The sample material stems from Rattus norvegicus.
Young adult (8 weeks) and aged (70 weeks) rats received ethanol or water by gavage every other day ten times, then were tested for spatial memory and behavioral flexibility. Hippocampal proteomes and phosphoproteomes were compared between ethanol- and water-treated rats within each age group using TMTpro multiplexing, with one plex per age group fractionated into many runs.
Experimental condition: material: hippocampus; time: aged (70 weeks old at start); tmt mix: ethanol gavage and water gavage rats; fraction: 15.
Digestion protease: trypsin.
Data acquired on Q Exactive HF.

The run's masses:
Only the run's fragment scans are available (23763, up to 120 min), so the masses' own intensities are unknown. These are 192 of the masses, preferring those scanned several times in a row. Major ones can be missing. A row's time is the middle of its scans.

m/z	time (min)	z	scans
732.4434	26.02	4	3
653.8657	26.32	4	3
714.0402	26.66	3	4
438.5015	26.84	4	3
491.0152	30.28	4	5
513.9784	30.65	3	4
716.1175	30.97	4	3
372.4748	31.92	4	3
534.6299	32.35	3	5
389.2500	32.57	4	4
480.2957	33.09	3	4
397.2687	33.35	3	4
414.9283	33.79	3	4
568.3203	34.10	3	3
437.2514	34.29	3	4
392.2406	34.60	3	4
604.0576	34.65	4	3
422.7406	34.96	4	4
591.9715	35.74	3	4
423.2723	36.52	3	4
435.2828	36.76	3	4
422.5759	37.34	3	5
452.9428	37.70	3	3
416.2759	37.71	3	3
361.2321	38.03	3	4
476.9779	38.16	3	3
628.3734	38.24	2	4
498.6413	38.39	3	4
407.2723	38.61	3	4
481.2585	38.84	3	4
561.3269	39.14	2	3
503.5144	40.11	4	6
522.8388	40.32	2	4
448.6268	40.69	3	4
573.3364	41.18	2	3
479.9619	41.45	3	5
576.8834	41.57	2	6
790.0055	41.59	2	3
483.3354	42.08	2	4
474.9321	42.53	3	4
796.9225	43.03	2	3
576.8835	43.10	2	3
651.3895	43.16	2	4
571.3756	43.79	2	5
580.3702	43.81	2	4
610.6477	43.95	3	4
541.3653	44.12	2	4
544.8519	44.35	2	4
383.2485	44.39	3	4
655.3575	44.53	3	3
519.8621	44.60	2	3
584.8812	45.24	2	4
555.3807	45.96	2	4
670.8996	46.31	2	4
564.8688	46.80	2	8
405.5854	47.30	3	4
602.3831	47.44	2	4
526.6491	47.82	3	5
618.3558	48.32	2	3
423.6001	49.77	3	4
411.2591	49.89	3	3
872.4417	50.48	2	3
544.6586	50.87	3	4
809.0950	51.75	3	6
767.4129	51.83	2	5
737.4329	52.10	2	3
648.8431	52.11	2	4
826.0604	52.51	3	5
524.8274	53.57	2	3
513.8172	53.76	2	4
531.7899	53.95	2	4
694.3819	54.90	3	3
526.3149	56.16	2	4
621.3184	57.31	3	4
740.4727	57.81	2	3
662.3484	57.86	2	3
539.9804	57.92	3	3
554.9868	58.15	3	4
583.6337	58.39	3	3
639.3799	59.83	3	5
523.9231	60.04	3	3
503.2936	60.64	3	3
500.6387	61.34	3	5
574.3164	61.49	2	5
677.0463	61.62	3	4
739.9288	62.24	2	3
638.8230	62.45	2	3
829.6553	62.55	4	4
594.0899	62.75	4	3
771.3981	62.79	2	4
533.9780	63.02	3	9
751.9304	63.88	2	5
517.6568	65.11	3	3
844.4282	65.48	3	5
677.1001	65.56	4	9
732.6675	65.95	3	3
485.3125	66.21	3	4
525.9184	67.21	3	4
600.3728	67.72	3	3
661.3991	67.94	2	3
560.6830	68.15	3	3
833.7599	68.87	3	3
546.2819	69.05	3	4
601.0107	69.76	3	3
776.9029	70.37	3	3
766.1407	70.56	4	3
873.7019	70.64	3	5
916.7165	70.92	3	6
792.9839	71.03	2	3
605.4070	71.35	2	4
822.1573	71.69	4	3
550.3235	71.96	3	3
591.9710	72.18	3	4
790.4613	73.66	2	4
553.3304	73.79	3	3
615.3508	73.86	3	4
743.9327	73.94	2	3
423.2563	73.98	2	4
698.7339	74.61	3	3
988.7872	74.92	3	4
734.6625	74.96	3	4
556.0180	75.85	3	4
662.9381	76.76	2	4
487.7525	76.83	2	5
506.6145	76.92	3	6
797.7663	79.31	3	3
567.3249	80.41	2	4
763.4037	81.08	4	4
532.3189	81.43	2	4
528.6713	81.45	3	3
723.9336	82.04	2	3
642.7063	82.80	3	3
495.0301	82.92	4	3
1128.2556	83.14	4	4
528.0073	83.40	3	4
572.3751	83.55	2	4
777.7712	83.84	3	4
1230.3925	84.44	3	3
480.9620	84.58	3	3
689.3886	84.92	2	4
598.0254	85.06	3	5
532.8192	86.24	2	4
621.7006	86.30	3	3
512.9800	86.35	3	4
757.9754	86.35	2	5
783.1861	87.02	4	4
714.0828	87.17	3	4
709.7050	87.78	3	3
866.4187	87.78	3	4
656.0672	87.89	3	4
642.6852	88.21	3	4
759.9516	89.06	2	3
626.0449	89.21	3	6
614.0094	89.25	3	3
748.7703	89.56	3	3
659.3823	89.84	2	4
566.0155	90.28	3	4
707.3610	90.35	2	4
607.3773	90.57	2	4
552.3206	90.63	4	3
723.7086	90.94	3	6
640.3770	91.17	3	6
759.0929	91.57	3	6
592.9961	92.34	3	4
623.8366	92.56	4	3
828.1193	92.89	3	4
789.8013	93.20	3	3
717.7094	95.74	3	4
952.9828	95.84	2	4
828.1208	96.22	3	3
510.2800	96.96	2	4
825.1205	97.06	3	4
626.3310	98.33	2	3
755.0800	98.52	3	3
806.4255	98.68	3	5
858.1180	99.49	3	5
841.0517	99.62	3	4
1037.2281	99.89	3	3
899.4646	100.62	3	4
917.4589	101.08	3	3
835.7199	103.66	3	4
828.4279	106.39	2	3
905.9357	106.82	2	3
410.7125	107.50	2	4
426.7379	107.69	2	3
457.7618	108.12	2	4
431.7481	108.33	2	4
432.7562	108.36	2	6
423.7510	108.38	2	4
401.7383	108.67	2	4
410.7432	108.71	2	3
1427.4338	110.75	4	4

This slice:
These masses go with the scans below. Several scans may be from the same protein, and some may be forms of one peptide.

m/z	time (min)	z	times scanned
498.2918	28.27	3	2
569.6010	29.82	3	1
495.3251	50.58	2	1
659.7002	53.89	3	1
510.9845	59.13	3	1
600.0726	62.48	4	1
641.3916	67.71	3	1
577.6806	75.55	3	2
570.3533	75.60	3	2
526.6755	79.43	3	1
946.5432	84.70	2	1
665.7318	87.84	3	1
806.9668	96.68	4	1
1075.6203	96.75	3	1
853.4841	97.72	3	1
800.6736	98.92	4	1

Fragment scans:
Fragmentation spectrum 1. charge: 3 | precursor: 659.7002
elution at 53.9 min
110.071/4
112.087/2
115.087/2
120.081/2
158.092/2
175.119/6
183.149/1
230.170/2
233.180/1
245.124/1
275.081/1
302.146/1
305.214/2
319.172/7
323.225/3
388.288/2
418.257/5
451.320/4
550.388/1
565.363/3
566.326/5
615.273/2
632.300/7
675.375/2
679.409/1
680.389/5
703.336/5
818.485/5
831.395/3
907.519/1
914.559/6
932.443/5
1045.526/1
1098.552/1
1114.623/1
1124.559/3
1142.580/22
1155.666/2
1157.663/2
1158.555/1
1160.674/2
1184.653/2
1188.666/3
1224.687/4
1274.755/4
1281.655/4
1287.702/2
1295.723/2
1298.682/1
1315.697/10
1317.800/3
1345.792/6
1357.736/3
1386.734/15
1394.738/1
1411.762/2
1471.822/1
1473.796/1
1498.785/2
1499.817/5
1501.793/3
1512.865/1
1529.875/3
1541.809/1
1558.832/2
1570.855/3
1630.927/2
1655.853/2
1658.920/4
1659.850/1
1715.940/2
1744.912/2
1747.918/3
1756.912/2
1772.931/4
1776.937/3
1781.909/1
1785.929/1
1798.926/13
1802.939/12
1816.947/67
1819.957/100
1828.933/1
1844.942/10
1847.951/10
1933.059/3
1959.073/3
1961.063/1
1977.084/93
Marked peaks:
mz,ion
175.12,y1
319.17,y3
632.30,y6
703.34,y7
831.40,y8
932.44,y9
1045.53,y10
1142.58,y11
1298.68,y12
1411.76,y13
1558.83,y14
566.33,b2
679.41,b3
418.26,b4++
1274.76,b8
1345.79,b9
1529.88,b11
1658.92,b12
1715.94,b13
158.09,y1-NH3
245.12,y2-NH3
302.15,y3-NH3
615.27,y6-NH3
1124.56,y11-H2O
1281.66,y12-NH3
1394.74,y13-NH3
1541.81,y14-NH3
818.49,b4-NH3
914.56,b5-H2O
1785.93,b14-NH3
1317.80,a9
1630.93,a12
1977.08,precursor
112.09,imm. R-NH3
120.08,imm. F
305.21,tag ion
Top candidate: [TMTpro]-NFLRPLTQAPSEGSR
Confidence: near certain, 99%

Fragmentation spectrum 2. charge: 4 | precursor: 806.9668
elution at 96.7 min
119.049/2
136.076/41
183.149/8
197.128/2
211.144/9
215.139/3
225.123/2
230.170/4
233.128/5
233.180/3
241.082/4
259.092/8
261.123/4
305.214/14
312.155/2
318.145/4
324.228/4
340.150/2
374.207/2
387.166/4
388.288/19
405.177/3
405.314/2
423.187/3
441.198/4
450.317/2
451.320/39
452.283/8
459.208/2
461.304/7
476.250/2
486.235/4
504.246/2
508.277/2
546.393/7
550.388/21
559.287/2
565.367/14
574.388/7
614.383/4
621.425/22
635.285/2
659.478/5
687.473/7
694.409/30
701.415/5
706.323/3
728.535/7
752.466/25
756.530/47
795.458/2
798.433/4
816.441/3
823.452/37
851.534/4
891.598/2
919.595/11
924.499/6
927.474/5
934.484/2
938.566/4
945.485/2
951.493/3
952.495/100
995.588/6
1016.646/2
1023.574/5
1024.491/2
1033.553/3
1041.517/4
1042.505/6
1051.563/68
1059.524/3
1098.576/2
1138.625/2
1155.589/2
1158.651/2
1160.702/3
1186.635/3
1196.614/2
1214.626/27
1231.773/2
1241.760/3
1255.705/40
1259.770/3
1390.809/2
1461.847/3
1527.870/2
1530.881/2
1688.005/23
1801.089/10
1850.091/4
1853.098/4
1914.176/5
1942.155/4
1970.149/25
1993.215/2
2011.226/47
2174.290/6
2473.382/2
Marked peaks:
mz,ion
451.32,y1
550.39,y2
621.43,y3
752.47,y4
851.53,y5
938.57,y6
995.59,y7
1158.65,y8
1255.71,y9
1688.01,y10
1801.09,y11
1914.18,y12
2011.23,y13
2174.29,y14
452.28,b1
565.37,b2
694.41,b3
823.45,b4
952.50,b5
1051.56,b6
1214.63,b7
1970.15,b11
2473.38,b16
1993.22,y13-H2O
934.48,b5-H2O
1033.55,b6-H2O
1196.61,b7-H2O
795.46,a4
924.50,a5
1023.57,a6
1186.64,a7
1942.16,a11
183.15,internal-PL-CO
211.14,internal-PL
233.13,internal-YP-CO
241.08,internal-EE-H2O
259.09,internal-EE
261.12,internal-YP
318.15,internal-PYG
324.23,internal-PLL
374.21,internal-YPL
405.18,internal-PYGS
504.25,internal-PYGSV
546.39,internal-LK[TMTpro]
635.29,internal-PYGSVM
659.48,internal-LLK[TMTpro]
756.53,internal-PLLK[TMTpro]
1016.65,internal-PLLK[TMTpro]PY
136.08,imm. Y
305.21,tag ion
Top candidate: [TMTpro]-FLEEEVYPLLK[TMTpro]PYGSVMAVK[TMTpro]
Confidence: near certain, 99%

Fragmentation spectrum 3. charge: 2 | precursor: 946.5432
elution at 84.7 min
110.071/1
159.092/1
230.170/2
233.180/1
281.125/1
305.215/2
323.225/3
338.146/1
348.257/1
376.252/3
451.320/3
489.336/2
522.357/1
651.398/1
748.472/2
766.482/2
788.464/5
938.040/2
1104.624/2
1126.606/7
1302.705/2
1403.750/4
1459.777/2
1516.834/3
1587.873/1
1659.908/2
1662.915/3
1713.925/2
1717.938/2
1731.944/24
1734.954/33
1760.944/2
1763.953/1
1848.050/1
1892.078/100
Marked peaks:
mz,ion
451.32,y1
522.36,y2
766.48,y4
1302.71,y10
1403.75,y11
1516.83,y12
376.25,b1
489.34,b2
1126.61,b9
748.47,y4-H2O
348.26,a1
1892.08,precursor
305.22,tag ion
Top candidate: [TMTpro]-AITGASLADIMAK[TMTpro] + a sodium ion in place of a proton (+21.982 Da) (site open)
Confidence: toss-up, 40%

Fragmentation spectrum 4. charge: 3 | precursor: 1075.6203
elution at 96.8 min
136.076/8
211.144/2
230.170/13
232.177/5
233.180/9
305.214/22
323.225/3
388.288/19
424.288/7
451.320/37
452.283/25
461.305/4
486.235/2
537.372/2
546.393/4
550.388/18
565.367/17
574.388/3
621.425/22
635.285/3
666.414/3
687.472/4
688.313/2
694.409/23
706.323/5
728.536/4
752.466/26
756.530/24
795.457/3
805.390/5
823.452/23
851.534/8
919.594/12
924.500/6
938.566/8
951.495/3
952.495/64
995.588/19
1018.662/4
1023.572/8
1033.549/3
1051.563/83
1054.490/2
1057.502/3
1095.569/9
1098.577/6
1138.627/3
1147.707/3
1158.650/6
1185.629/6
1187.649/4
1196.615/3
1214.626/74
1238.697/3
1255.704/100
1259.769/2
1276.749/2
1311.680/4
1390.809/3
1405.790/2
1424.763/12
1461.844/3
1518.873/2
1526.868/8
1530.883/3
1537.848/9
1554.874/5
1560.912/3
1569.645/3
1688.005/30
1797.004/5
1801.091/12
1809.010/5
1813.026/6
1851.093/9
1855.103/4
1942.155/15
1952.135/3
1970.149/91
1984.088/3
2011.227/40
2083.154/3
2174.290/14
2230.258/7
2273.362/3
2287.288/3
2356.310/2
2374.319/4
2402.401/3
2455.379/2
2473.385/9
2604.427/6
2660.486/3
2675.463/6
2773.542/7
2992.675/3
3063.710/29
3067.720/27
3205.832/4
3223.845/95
The same neutral mass as scan 2, in a different charge state and at about the same time. Shared peaks include that scan's y6, y7, y8, y9, y10, y11, y13 and y14.
Marked peaks:
mz,ion
451.32,y1
550.39,y2
621.43,y3
752.47,y4
851.53,y5
938.57,y6
995.59,y7
1158.65,y8
1255.70,y9
1688.01,y10
1801.09,y11
2011.23,y13
2174.29,y14
2273.36,y15
2402.40,y16
2660.49,y18
452.28,b1
565.37,b2
694.41,b3
823.45,b4
952.50,b5
1051.56,b6
1214.63,b7
1311.68,b8
1424.76,b9
1537.85,b10
1970.15,b11
2230.26,b13
2287.29,b14
2374.32,b15
2473.39,b16
2604.43,b17
2675.46,b18
1033.55,b6-H2O
1196.62,b7-H2O
1952.14,b11-H2O
2356.31,b15-H2O
2455.38,b16-H2O
424.29,a1
537.37,a2
666.41,a3
795.46,a4
924.50,a5
1023.57,a6
1942.16,a11
211.14,internal-PL
546.39,internal-LK[TMTpro]
635.29,internal-PYGSVM
756.53,internal-PLLK[TMTpro]
136.08,imm. Y
305.21,tag ion
Top candidate: [TMTpro]-FLEEEVYPLLK[TMTpro]PYGSVMAVK[TMTpro]
Confidence: near certain, 99%

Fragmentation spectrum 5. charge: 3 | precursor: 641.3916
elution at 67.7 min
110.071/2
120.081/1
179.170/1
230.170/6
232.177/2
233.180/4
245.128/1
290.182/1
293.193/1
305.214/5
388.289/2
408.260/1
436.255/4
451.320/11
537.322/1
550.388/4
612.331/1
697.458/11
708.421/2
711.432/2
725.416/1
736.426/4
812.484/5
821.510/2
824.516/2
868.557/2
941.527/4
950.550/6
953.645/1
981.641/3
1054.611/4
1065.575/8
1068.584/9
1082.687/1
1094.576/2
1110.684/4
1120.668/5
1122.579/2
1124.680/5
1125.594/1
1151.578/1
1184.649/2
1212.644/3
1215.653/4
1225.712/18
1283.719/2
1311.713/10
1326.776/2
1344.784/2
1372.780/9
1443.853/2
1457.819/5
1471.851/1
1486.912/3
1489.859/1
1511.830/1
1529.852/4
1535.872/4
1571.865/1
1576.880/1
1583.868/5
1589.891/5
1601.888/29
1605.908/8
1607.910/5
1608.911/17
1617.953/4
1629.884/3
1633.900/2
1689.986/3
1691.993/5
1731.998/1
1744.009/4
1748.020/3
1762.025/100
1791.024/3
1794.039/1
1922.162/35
Marked peaks:
mz,ion
451.32,y1
550.39,y2
697.46,y3
812.48,y4
941.53,y5
1054.61,y6
1486.91,y7
436.26,b1
868.56,b2
981.64,b3
1110.68,b4
1225.71,b5
1372.78,b6
1471.85,b7
736.43,b7++
408.26,a1
953.65,a3
1082.69,a4
1344.78,a6
1443.85,a7
1922.16,precursor
120.08,imm. F
305.21,tag ion
Top candidate: [TMTpro]-MK[TMTpro]LEDFVK[TMTpro]
Confidence: near certain, 99%

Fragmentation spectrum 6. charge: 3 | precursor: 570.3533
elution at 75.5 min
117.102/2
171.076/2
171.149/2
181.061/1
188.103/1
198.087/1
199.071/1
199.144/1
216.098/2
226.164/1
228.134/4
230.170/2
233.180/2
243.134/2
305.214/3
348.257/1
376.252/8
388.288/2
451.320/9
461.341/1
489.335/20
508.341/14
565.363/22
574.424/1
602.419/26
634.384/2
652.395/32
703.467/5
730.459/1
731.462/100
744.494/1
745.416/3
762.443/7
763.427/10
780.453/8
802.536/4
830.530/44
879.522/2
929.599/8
Marked peaks:
mz,ion
451.32,y1
226.16,y1++
508.34,y2
565.36,y3
652.40,y4
780.45,y5
879.52,y6
376.25,b1
489.34,b2
602.42,b3
731.46,b4
830.53,b5
929.60,b6
634.38,y4-H2O
762.44,y5-H2O
763.43,y5-NH3
348.26,a1
461.34,a2
574.42,a3
703.47,a4
802.54,a5
171.15,internal-VV-CO
188.10,internal-QS-CO
198.09,internal-QS-H2O
199.14,internal-VV
216.10,internal-QS
228.13,internal-VQ
243.13,internal-LE
305.21,tag ion
Top candidate: [TMTpro]-ALLEVVQSGGK[TMTpro]
Confidence: near certain, 99%

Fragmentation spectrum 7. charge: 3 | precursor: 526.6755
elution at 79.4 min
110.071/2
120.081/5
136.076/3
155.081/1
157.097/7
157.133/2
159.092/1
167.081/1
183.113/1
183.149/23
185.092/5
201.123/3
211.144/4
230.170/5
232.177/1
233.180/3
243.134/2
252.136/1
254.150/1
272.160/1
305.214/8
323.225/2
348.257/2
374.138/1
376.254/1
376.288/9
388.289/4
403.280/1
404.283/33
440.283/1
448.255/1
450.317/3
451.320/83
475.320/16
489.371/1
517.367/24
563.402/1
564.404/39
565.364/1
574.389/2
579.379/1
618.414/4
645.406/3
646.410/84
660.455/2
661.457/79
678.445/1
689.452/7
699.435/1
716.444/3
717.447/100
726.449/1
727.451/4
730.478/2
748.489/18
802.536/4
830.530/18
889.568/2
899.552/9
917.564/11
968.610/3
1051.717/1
Marked peaks:
mz,ion
451.32,y1
564.40,y2
661.46,y3
748.49,y4
404.28,b1
517.37,b2
646.41,b3
717.45,b4
830.53,b5
917.56,b6
730.48,y4-H2O
699.44,b4-H2O
899.55,b6-H2O
376.29,a1
489.37,a2
618.41,a3
689.45,a4
802.54,a5
889.57,a6
157.10,internal-SP-CO
167.08,internal-SP-H2O
183.11,internal-LS-H2O
183.15,internal-PI-CO
185.09,internal-SP
201.12,internal-LS
211.14,internal-PI
243.13,internal-IE
254.15,internal-ALS-H2O
272.16,internal-ALS
305.21,tag ion
Top candidate: [TMTpro]-VIEALSPIK[TMTpro]
Confidence: near certain, 99%

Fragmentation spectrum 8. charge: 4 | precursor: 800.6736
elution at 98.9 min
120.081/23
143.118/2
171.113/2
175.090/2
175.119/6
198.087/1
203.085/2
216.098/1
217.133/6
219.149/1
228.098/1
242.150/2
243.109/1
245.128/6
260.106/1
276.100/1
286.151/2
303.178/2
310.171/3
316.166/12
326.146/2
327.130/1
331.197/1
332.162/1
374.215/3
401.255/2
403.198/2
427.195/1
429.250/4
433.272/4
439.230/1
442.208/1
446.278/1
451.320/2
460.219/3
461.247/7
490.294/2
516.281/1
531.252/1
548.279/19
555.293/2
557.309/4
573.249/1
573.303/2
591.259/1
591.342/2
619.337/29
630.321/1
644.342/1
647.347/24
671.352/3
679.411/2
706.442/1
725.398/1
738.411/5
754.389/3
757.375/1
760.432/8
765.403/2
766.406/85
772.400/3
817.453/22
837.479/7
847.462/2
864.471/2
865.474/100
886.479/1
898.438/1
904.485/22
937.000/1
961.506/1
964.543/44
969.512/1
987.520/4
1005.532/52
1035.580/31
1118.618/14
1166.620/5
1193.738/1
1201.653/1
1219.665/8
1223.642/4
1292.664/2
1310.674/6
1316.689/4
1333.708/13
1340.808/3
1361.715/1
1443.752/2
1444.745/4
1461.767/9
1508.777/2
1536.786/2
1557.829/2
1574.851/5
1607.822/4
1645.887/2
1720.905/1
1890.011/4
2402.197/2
Marked peaks:
mz,ion
175.12,y1
303.18,y2
374.22,y3
461.25,y4
548.28,y5
647.35,y6
760.43,y7
817.45,y8
904.49,y9
1005.53,y10
1118.62,y11
1219.67,y12
1333.71,y13
1461.77,y14
1574.85,y15
1645.89,y16
1890.01,y18
433.27,b1
490.29,b2
619.34,b3
766.41,b4
865.47,b5
964.54,b6
1035.58,b7
1166.62,b8
1223.64,b9
1310.67,b10
286.15,y2-NH3
531.25,y5-NH3
630.32,y6-NH3
886.48,y9-H2O
987.52,y10-H2O
1201.65,y12-H2O
1316.69,y13-NH3
1443.75,y14-H2O
1444.75,y14-NH3
1557.83,y15-NH3
937.00,y18-NH3++
847.46,b5-H2O
1292.66,b10-H2O
1536.79,b12-H2O
1607.82,b13-H2O
1720.91,b14-H2O
591.34,a3
738.41,a4
837.48,a5
143.12,internal-VA-CO
171.11,internal-VA
175.09,internal-AM-CO
198.09,internal-NT-H2O
203.09,internal-AM
216.10,internal-NT
217.13,internal-PF-CO
242.15,internal-LQ
243.11,internal-QN
245.13,internal-PF
260.11,internal-AMG
276.10,internal-MGS
316.17,internal-PFA
332.16,internal-SPF
403.20,internal-SPFA
429.25,internal-PFAL
557.31,internal-PFALQ
671.35,internal-PFALQN
120.08,imm. F
Top candidate: [TMTpro]-QGEFVVAMGSPFALQNTITSGIVSSAQR
Confidence: near certain, 99%

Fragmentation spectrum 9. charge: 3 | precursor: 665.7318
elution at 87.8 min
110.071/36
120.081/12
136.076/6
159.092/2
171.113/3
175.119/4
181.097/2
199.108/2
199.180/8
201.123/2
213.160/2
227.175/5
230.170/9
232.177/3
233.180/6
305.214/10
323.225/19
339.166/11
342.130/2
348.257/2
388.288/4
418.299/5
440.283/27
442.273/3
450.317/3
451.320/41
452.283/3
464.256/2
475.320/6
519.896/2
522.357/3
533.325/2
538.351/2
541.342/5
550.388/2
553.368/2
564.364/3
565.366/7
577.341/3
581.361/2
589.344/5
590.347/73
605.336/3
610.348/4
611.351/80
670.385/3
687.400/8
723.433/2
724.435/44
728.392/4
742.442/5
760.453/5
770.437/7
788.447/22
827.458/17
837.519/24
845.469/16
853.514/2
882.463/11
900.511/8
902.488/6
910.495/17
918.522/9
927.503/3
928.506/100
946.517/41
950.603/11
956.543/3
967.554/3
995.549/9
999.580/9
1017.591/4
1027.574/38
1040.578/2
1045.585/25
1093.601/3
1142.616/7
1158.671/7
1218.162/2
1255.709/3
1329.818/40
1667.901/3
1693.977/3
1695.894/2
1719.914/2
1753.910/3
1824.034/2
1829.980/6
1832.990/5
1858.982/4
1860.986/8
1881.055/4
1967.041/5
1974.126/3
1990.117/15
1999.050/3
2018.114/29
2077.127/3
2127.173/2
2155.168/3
Marked peaks:
mz,ion
451.32,y1
611.35,y2
724.44,y3
837.52,y4
950.60,y5
475.32,b2
590.35,b3
687.40,b4
788.45,b5
845.47,b6
946.52,b7
1045.59,b8
1158.67,b9
770.44,b5-H2O
827.46,b6-H2O
928.51,b7-H2O
1027.57,b8-H2O
760.45,a5
918.52,a7
1017.59,a8
171.11,internal-PT-CO
181.10,internal-PT-H2O
199.11,internal-PT
199.18,internal-IL-CO
201.12,internal-TV
213.16,internal-VI
227.18,internal-IL
305.21,tag ion
Top candidate: [TMTpro]-GLDPTGTVILLC[Carbamidomethyl]K[TMTpro]
Confidence: near certain, 98%

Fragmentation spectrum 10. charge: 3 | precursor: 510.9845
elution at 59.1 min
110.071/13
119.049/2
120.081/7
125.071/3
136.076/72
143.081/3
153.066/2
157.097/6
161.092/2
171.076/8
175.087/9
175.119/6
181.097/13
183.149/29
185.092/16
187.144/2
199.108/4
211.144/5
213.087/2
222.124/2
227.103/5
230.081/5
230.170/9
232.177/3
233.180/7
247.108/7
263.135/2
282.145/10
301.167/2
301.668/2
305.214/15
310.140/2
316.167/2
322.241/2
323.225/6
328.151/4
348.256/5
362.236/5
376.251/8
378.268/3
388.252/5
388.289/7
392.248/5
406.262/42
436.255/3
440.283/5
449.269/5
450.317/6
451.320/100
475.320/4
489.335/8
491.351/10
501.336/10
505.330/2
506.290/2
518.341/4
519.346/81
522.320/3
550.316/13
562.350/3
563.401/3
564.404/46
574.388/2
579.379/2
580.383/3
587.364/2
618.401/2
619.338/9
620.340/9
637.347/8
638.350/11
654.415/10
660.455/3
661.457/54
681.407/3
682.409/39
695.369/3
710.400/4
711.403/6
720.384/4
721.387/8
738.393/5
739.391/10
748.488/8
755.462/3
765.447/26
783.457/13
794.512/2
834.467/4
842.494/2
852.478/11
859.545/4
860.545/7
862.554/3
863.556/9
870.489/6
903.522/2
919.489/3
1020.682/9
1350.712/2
Marked peaks:
mz,ion
451.32,y1
564.40,y2
661.46,y3
748.49,y4
406.26,b1
519.35,b2
682.41,b3
783.46,b4
870.49,b5
501.34,b2-H2O
765.45,b4-H2O
852.48,b5-H2O
378.27,a1
491.35,a2
654.42,a3
755.46,a4
842.49,a5
157.10,internal-SP-CO
183.15,internal-PI-CO
185.09,internal-SP
211.14,internal-PI
136.08,imm. Y
305.21,tag ion
Top candidate: [TMTpro]-TIYTSPIK[TMTpro]
Confidence: near certain, 99%

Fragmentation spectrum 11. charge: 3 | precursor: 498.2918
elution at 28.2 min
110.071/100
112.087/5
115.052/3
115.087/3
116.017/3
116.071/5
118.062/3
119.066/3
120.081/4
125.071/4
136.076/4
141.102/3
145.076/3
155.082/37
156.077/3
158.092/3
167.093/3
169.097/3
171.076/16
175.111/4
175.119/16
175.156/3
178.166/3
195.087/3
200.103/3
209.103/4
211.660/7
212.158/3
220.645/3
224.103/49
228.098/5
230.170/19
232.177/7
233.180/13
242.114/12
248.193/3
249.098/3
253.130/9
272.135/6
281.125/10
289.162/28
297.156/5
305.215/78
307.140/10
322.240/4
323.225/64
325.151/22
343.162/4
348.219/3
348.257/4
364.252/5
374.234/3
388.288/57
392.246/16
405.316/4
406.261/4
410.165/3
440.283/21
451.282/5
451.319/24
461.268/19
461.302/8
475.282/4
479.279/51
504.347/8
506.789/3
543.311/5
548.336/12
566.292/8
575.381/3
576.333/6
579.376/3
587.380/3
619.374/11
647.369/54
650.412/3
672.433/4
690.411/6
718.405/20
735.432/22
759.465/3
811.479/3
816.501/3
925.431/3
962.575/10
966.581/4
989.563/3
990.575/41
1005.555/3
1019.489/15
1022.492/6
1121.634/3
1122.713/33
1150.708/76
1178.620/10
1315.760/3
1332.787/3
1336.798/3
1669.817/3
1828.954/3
Marked peaks: nothing assigned
Top candidate: unidentified

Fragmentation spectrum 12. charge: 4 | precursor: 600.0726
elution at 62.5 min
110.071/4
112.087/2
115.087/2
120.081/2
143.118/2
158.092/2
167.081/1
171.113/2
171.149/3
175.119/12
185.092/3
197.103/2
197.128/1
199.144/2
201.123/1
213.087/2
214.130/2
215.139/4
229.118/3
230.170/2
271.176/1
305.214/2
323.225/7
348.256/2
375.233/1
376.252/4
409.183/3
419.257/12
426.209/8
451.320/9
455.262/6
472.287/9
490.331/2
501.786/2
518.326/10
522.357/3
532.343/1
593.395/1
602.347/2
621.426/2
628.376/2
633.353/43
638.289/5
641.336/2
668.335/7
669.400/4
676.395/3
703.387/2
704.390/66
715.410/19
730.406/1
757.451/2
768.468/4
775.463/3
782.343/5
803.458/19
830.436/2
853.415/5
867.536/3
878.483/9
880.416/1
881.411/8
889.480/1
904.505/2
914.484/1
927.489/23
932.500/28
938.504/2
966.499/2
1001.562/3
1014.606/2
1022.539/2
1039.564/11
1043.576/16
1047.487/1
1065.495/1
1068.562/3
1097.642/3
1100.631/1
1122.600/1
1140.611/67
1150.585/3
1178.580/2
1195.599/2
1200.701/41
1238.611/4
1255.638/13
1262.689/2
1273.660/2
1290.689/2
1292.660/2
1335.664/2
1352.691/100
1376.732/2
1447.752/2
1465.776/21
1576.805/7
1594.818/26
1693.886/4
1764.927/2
Marked peaks:
mz,ion
175.12,y1
375.23,y3
472.29,y4
628.38,y6
715.41,y7
830.44,y8
927.49,y9
1140.61,y11
1255.64,y12
1352.69,y13
1465.78,y14
1594.82,y15
1693.89,y16
1764.93,y17
419.26,b1
518.33,b2
633.35,b3
704.39,b4
803.46,b5
932.50,b6
158.09,y1-NH3
271.18,y2-NH3
455.26,y4-NH3
1122.60,y11-H2O
1238.61,y12-NH3
1335.66,y13-NH3
668.34,y13-NH3++
1447.75,y14-H2O
1576.81,y15-H2O
914.48,b6-H2O
490.33,a2
676.40,a4
775.46,a5
904.51,a6
143.12,internal-AV-CO
167.08,internal-PS-H2O
171.11,internal-AV
185.09,internal-PS
197.13,internal-VP
201.12,internal-SL
213.09,internal-PD
214.13,internal-GR
229.12,internal-VE
426.21,internal-PDGR
638.29,internal-PDGRPD
112.09,imm. R-NH3
305.21,tag ion
Top candidate: [TMTpro]-NVDAVEIPDGRPDSGVPSLR
Confidence: near certain, 99%

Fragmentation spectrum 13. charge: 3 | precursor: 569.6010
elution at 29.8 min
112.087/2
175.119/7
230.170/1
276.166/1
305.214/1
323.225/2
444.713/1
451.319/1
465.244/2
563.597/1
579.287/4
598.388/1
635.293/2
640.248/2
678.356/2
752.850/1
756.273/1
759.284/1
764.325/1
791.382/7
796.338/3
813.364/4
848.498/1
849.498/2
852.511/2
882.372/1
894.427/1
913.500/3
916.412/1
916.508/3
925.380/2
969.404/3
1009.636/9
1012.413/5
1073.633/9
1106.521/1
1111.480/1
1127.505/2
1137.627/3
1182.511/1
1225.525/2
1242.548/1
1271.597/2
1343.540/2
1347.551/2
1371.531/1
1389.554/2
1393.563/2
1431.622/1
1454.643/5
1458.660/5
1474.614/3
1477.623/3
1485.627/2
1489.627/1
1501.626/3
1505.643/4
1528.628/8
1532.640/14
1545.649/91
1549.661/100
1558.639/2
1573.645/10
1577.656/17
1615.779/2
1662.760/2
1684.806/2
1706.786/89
Marked peaks: nothing assigned
Top candidate: unknown

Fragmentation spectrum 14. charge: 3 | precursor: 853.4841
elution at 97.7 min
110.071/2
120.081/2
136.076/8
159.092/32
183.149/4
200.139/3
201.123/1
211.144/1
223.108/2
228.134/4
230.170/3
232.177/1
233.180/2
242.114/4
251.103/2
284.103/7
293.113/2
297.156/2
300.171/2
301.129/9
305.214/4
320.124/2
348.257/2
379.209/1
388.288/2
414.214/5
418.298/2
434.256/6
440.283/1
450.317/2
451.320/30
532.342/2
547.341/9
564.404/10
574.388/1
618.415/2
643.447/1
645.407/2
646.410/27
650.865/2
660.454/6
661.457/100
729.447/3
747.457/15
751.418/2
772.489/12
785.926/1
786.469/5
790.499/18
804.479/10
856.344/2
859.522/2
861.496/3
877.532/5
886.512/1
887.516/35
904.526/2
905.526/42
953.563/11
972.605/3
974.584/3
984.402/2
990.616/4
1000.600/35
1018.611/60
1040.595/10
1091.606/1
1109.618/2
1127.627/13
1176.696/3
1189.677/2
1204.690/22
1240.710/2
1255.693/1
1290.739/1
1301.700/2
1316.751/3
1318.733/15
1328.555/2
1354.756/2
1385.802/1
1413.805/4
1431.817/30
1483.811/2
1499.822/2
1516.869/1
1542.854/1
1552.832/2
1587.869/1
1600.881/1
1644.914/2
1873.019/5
Marked peaks:
mz,ion
451.32,y1
564.40,y2
661.46,y3
790.50,y4
953.56,y5
1040.60,y6
1127.63,y7
1240.71,y8
1354.76,y9
434.26,b1
547.34,b2
646.41,b3
747.46,b4
804.48,b5
905.53,b6
1018.61,b7
1204.69,b8
1318.73,b9
1431.82,b10
643.45,y3-H2O
772.49,y4-H2O
1109.62,y7-H2O
729.45,b4-H2O
786.47,b5-H2O
887.52,b6-H2O
1000.60,b7-H2O
1301.70,b9-NH3
1413.81,b10-H2O
1587.87,b12-H2O
618.42,a3
877.53,a6
990.62,a7
1176.70,a8
1290.74,a9
183.15,internal-PL-CO
200.14,internal-NL-CO
201.12,internal-VT
211.14,internal-PL
223.11,internal-SY-CO
228.13,internal-NL
251.10,internal-SY
293.11,internal-YE
300.17,internal-LW
301.13,internal-WN
414.21,internal-LWN
136.08,imm. Y
159.09,imm. W
305.21,tag ion
Top candidate: [TMTpro]-ELVTGTLWNLSSYEPLK[TMTpro]
Confidence: near certain, 99%

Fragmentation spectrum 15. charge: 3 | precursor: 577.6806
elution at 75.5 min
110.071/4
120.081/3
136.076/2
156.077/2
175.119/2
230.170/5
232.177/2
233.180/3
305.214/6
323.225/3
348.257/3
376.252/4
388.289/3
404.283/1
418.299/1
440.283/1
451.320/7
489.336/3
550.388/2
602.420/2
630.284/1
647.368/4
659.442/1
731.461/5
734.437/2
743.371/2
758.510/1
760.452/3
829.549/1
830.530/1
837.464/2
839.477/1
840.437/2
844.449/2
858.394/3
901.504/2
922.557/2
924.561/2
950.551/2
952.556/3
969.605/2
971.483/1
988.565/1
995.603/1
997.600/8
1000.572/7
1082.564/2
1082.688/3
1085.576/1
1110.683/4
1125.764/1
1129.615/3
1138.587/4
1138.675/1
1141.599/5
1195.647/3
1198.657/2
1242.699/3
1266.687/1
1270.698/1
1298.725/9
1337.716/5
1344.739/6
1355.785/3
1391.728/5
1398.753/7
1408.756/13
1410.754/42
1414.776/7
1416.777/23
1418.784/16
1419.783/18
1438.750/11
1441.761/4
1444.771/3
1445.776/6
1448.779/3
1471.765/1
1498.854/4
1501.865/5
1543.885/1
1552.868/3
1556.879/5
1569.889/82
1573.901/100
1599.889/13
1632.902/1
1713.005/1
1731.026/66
Marked peaks: nothing assigned
Top candidate: unidentified

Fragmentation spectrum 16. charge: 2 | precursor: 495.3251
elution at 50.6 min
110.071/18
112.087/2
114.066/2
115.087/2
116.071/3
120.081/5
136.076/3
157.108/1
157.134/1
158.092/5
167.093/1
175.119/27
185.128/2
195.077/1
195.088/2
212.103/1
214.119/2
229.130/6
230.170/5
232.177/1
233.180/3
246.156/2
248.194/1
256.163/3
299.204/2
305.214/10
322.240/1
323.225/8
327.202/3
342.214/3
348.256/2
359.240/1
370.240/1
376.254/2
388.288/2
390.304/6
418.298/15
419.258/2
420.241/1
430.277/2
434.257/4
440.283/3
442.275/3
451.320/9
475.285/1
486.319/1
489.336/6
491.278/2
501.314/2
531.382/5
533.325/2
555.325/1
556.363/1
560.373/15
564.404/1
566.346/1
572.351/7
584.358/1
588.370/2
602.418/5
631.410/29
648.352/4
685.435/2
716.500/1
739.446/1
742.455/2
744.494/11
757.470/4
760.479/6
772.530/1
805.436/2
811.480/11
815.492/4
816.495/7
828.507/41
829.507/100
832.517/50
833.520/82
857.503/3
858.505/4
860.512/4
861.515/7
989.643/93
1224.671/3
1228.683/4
Marked peaks:
mz,ion
175.12,y1
246.16,y2
359.24,y3
430.28,y4
501.31,y5
572.35,y6
418.30,b1
489.34,b2
560.37,b3
631.41,b4
744.49,b5
157.11,y1-H2O
158.09,y1-NH3
229.13,y2-NH3
342.21,y3-NH3
555.33,y6-NH3
390.30,a1
716.50,a5
486.32,precursor-H2O++
989.64,precursor
112.09,imm. R-NH3
305.21,tag ion
Top candidate: [TMTpro]-LAAALAR
Confidence: near certain, 99%

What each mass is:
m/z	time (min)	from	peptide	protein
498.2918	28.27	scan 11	unknown	-
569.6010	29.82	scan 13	unknown	-
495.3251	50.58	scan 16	[TMTpro]-LAAALAR	Ppm1e
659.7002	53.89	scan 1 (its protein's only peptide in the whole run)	[TMTpro]-NFLRPLTQAPSEGSR	Dennd4b (rests on one peptide)
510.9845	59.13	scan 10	[TMTpro]-TIYTSPIK[TMTpro]	Skic2
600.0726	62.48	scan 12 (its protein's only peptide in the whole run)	[TMTpro]-NVDAVEIPDGRPDSGVPSLR	Irgq (rests on one peptide)
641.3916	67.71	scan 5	[TMTpro]-MK[TMTpro]LEDFVK[TMTpro]	Iqsec1
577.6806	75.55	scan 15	unknown	-
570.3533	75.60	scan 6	[TMTpro]-ALLEVVQSGGK[TMTpro]	Psma7
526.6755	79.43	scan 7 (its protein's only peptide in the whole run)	[TMTpro]-VIEALSPIK[TMTpro]	Dpyd (rests on one peptide)
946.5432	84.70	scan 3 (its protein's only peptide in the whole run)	[TMTpro]-AITGASLADIMAK[TMTpro], carrying a sodium ion in place of a proton (+21.982 Da) at an undetermined site (only a guess)	Rpl24, if the peptide is right (rests on one peptide)
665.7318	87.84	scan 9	[TMTpro]-GLDPTGTVILLC[Carbamidomethyl]K[TMTpro]	Skic2
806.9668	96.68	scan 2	[TMTpro]-FLEEEVYPLLK[TMTpro]PYGSVMAVK[TMTpro]	Adsl
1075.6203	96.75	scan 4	[TMTpro]-FLEEEVYPLLK[TMTpro]PYGSVMAVK[TMTpro]	Adsl
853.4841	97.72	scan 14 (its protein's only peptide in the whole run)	[TMTpro]-ELVTGTLWNLSSYEPLK[TMTpro]	RCG36779 (A6JSG8) (rests on one peptide)
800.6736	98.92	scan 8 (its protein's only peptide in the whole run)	[TMTpro]-QGEFVVAMGSPFALQNTITSGIVSSAQR	Htra2 (rests on one peptide)

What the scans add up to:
- Scans 9 and 10: 2 peptides of SKI2 subunit of superkiller complex (Skic2, A0ABK0KVJ4). These scans cover residues 353-360 and 705-717 of its 1244 residues.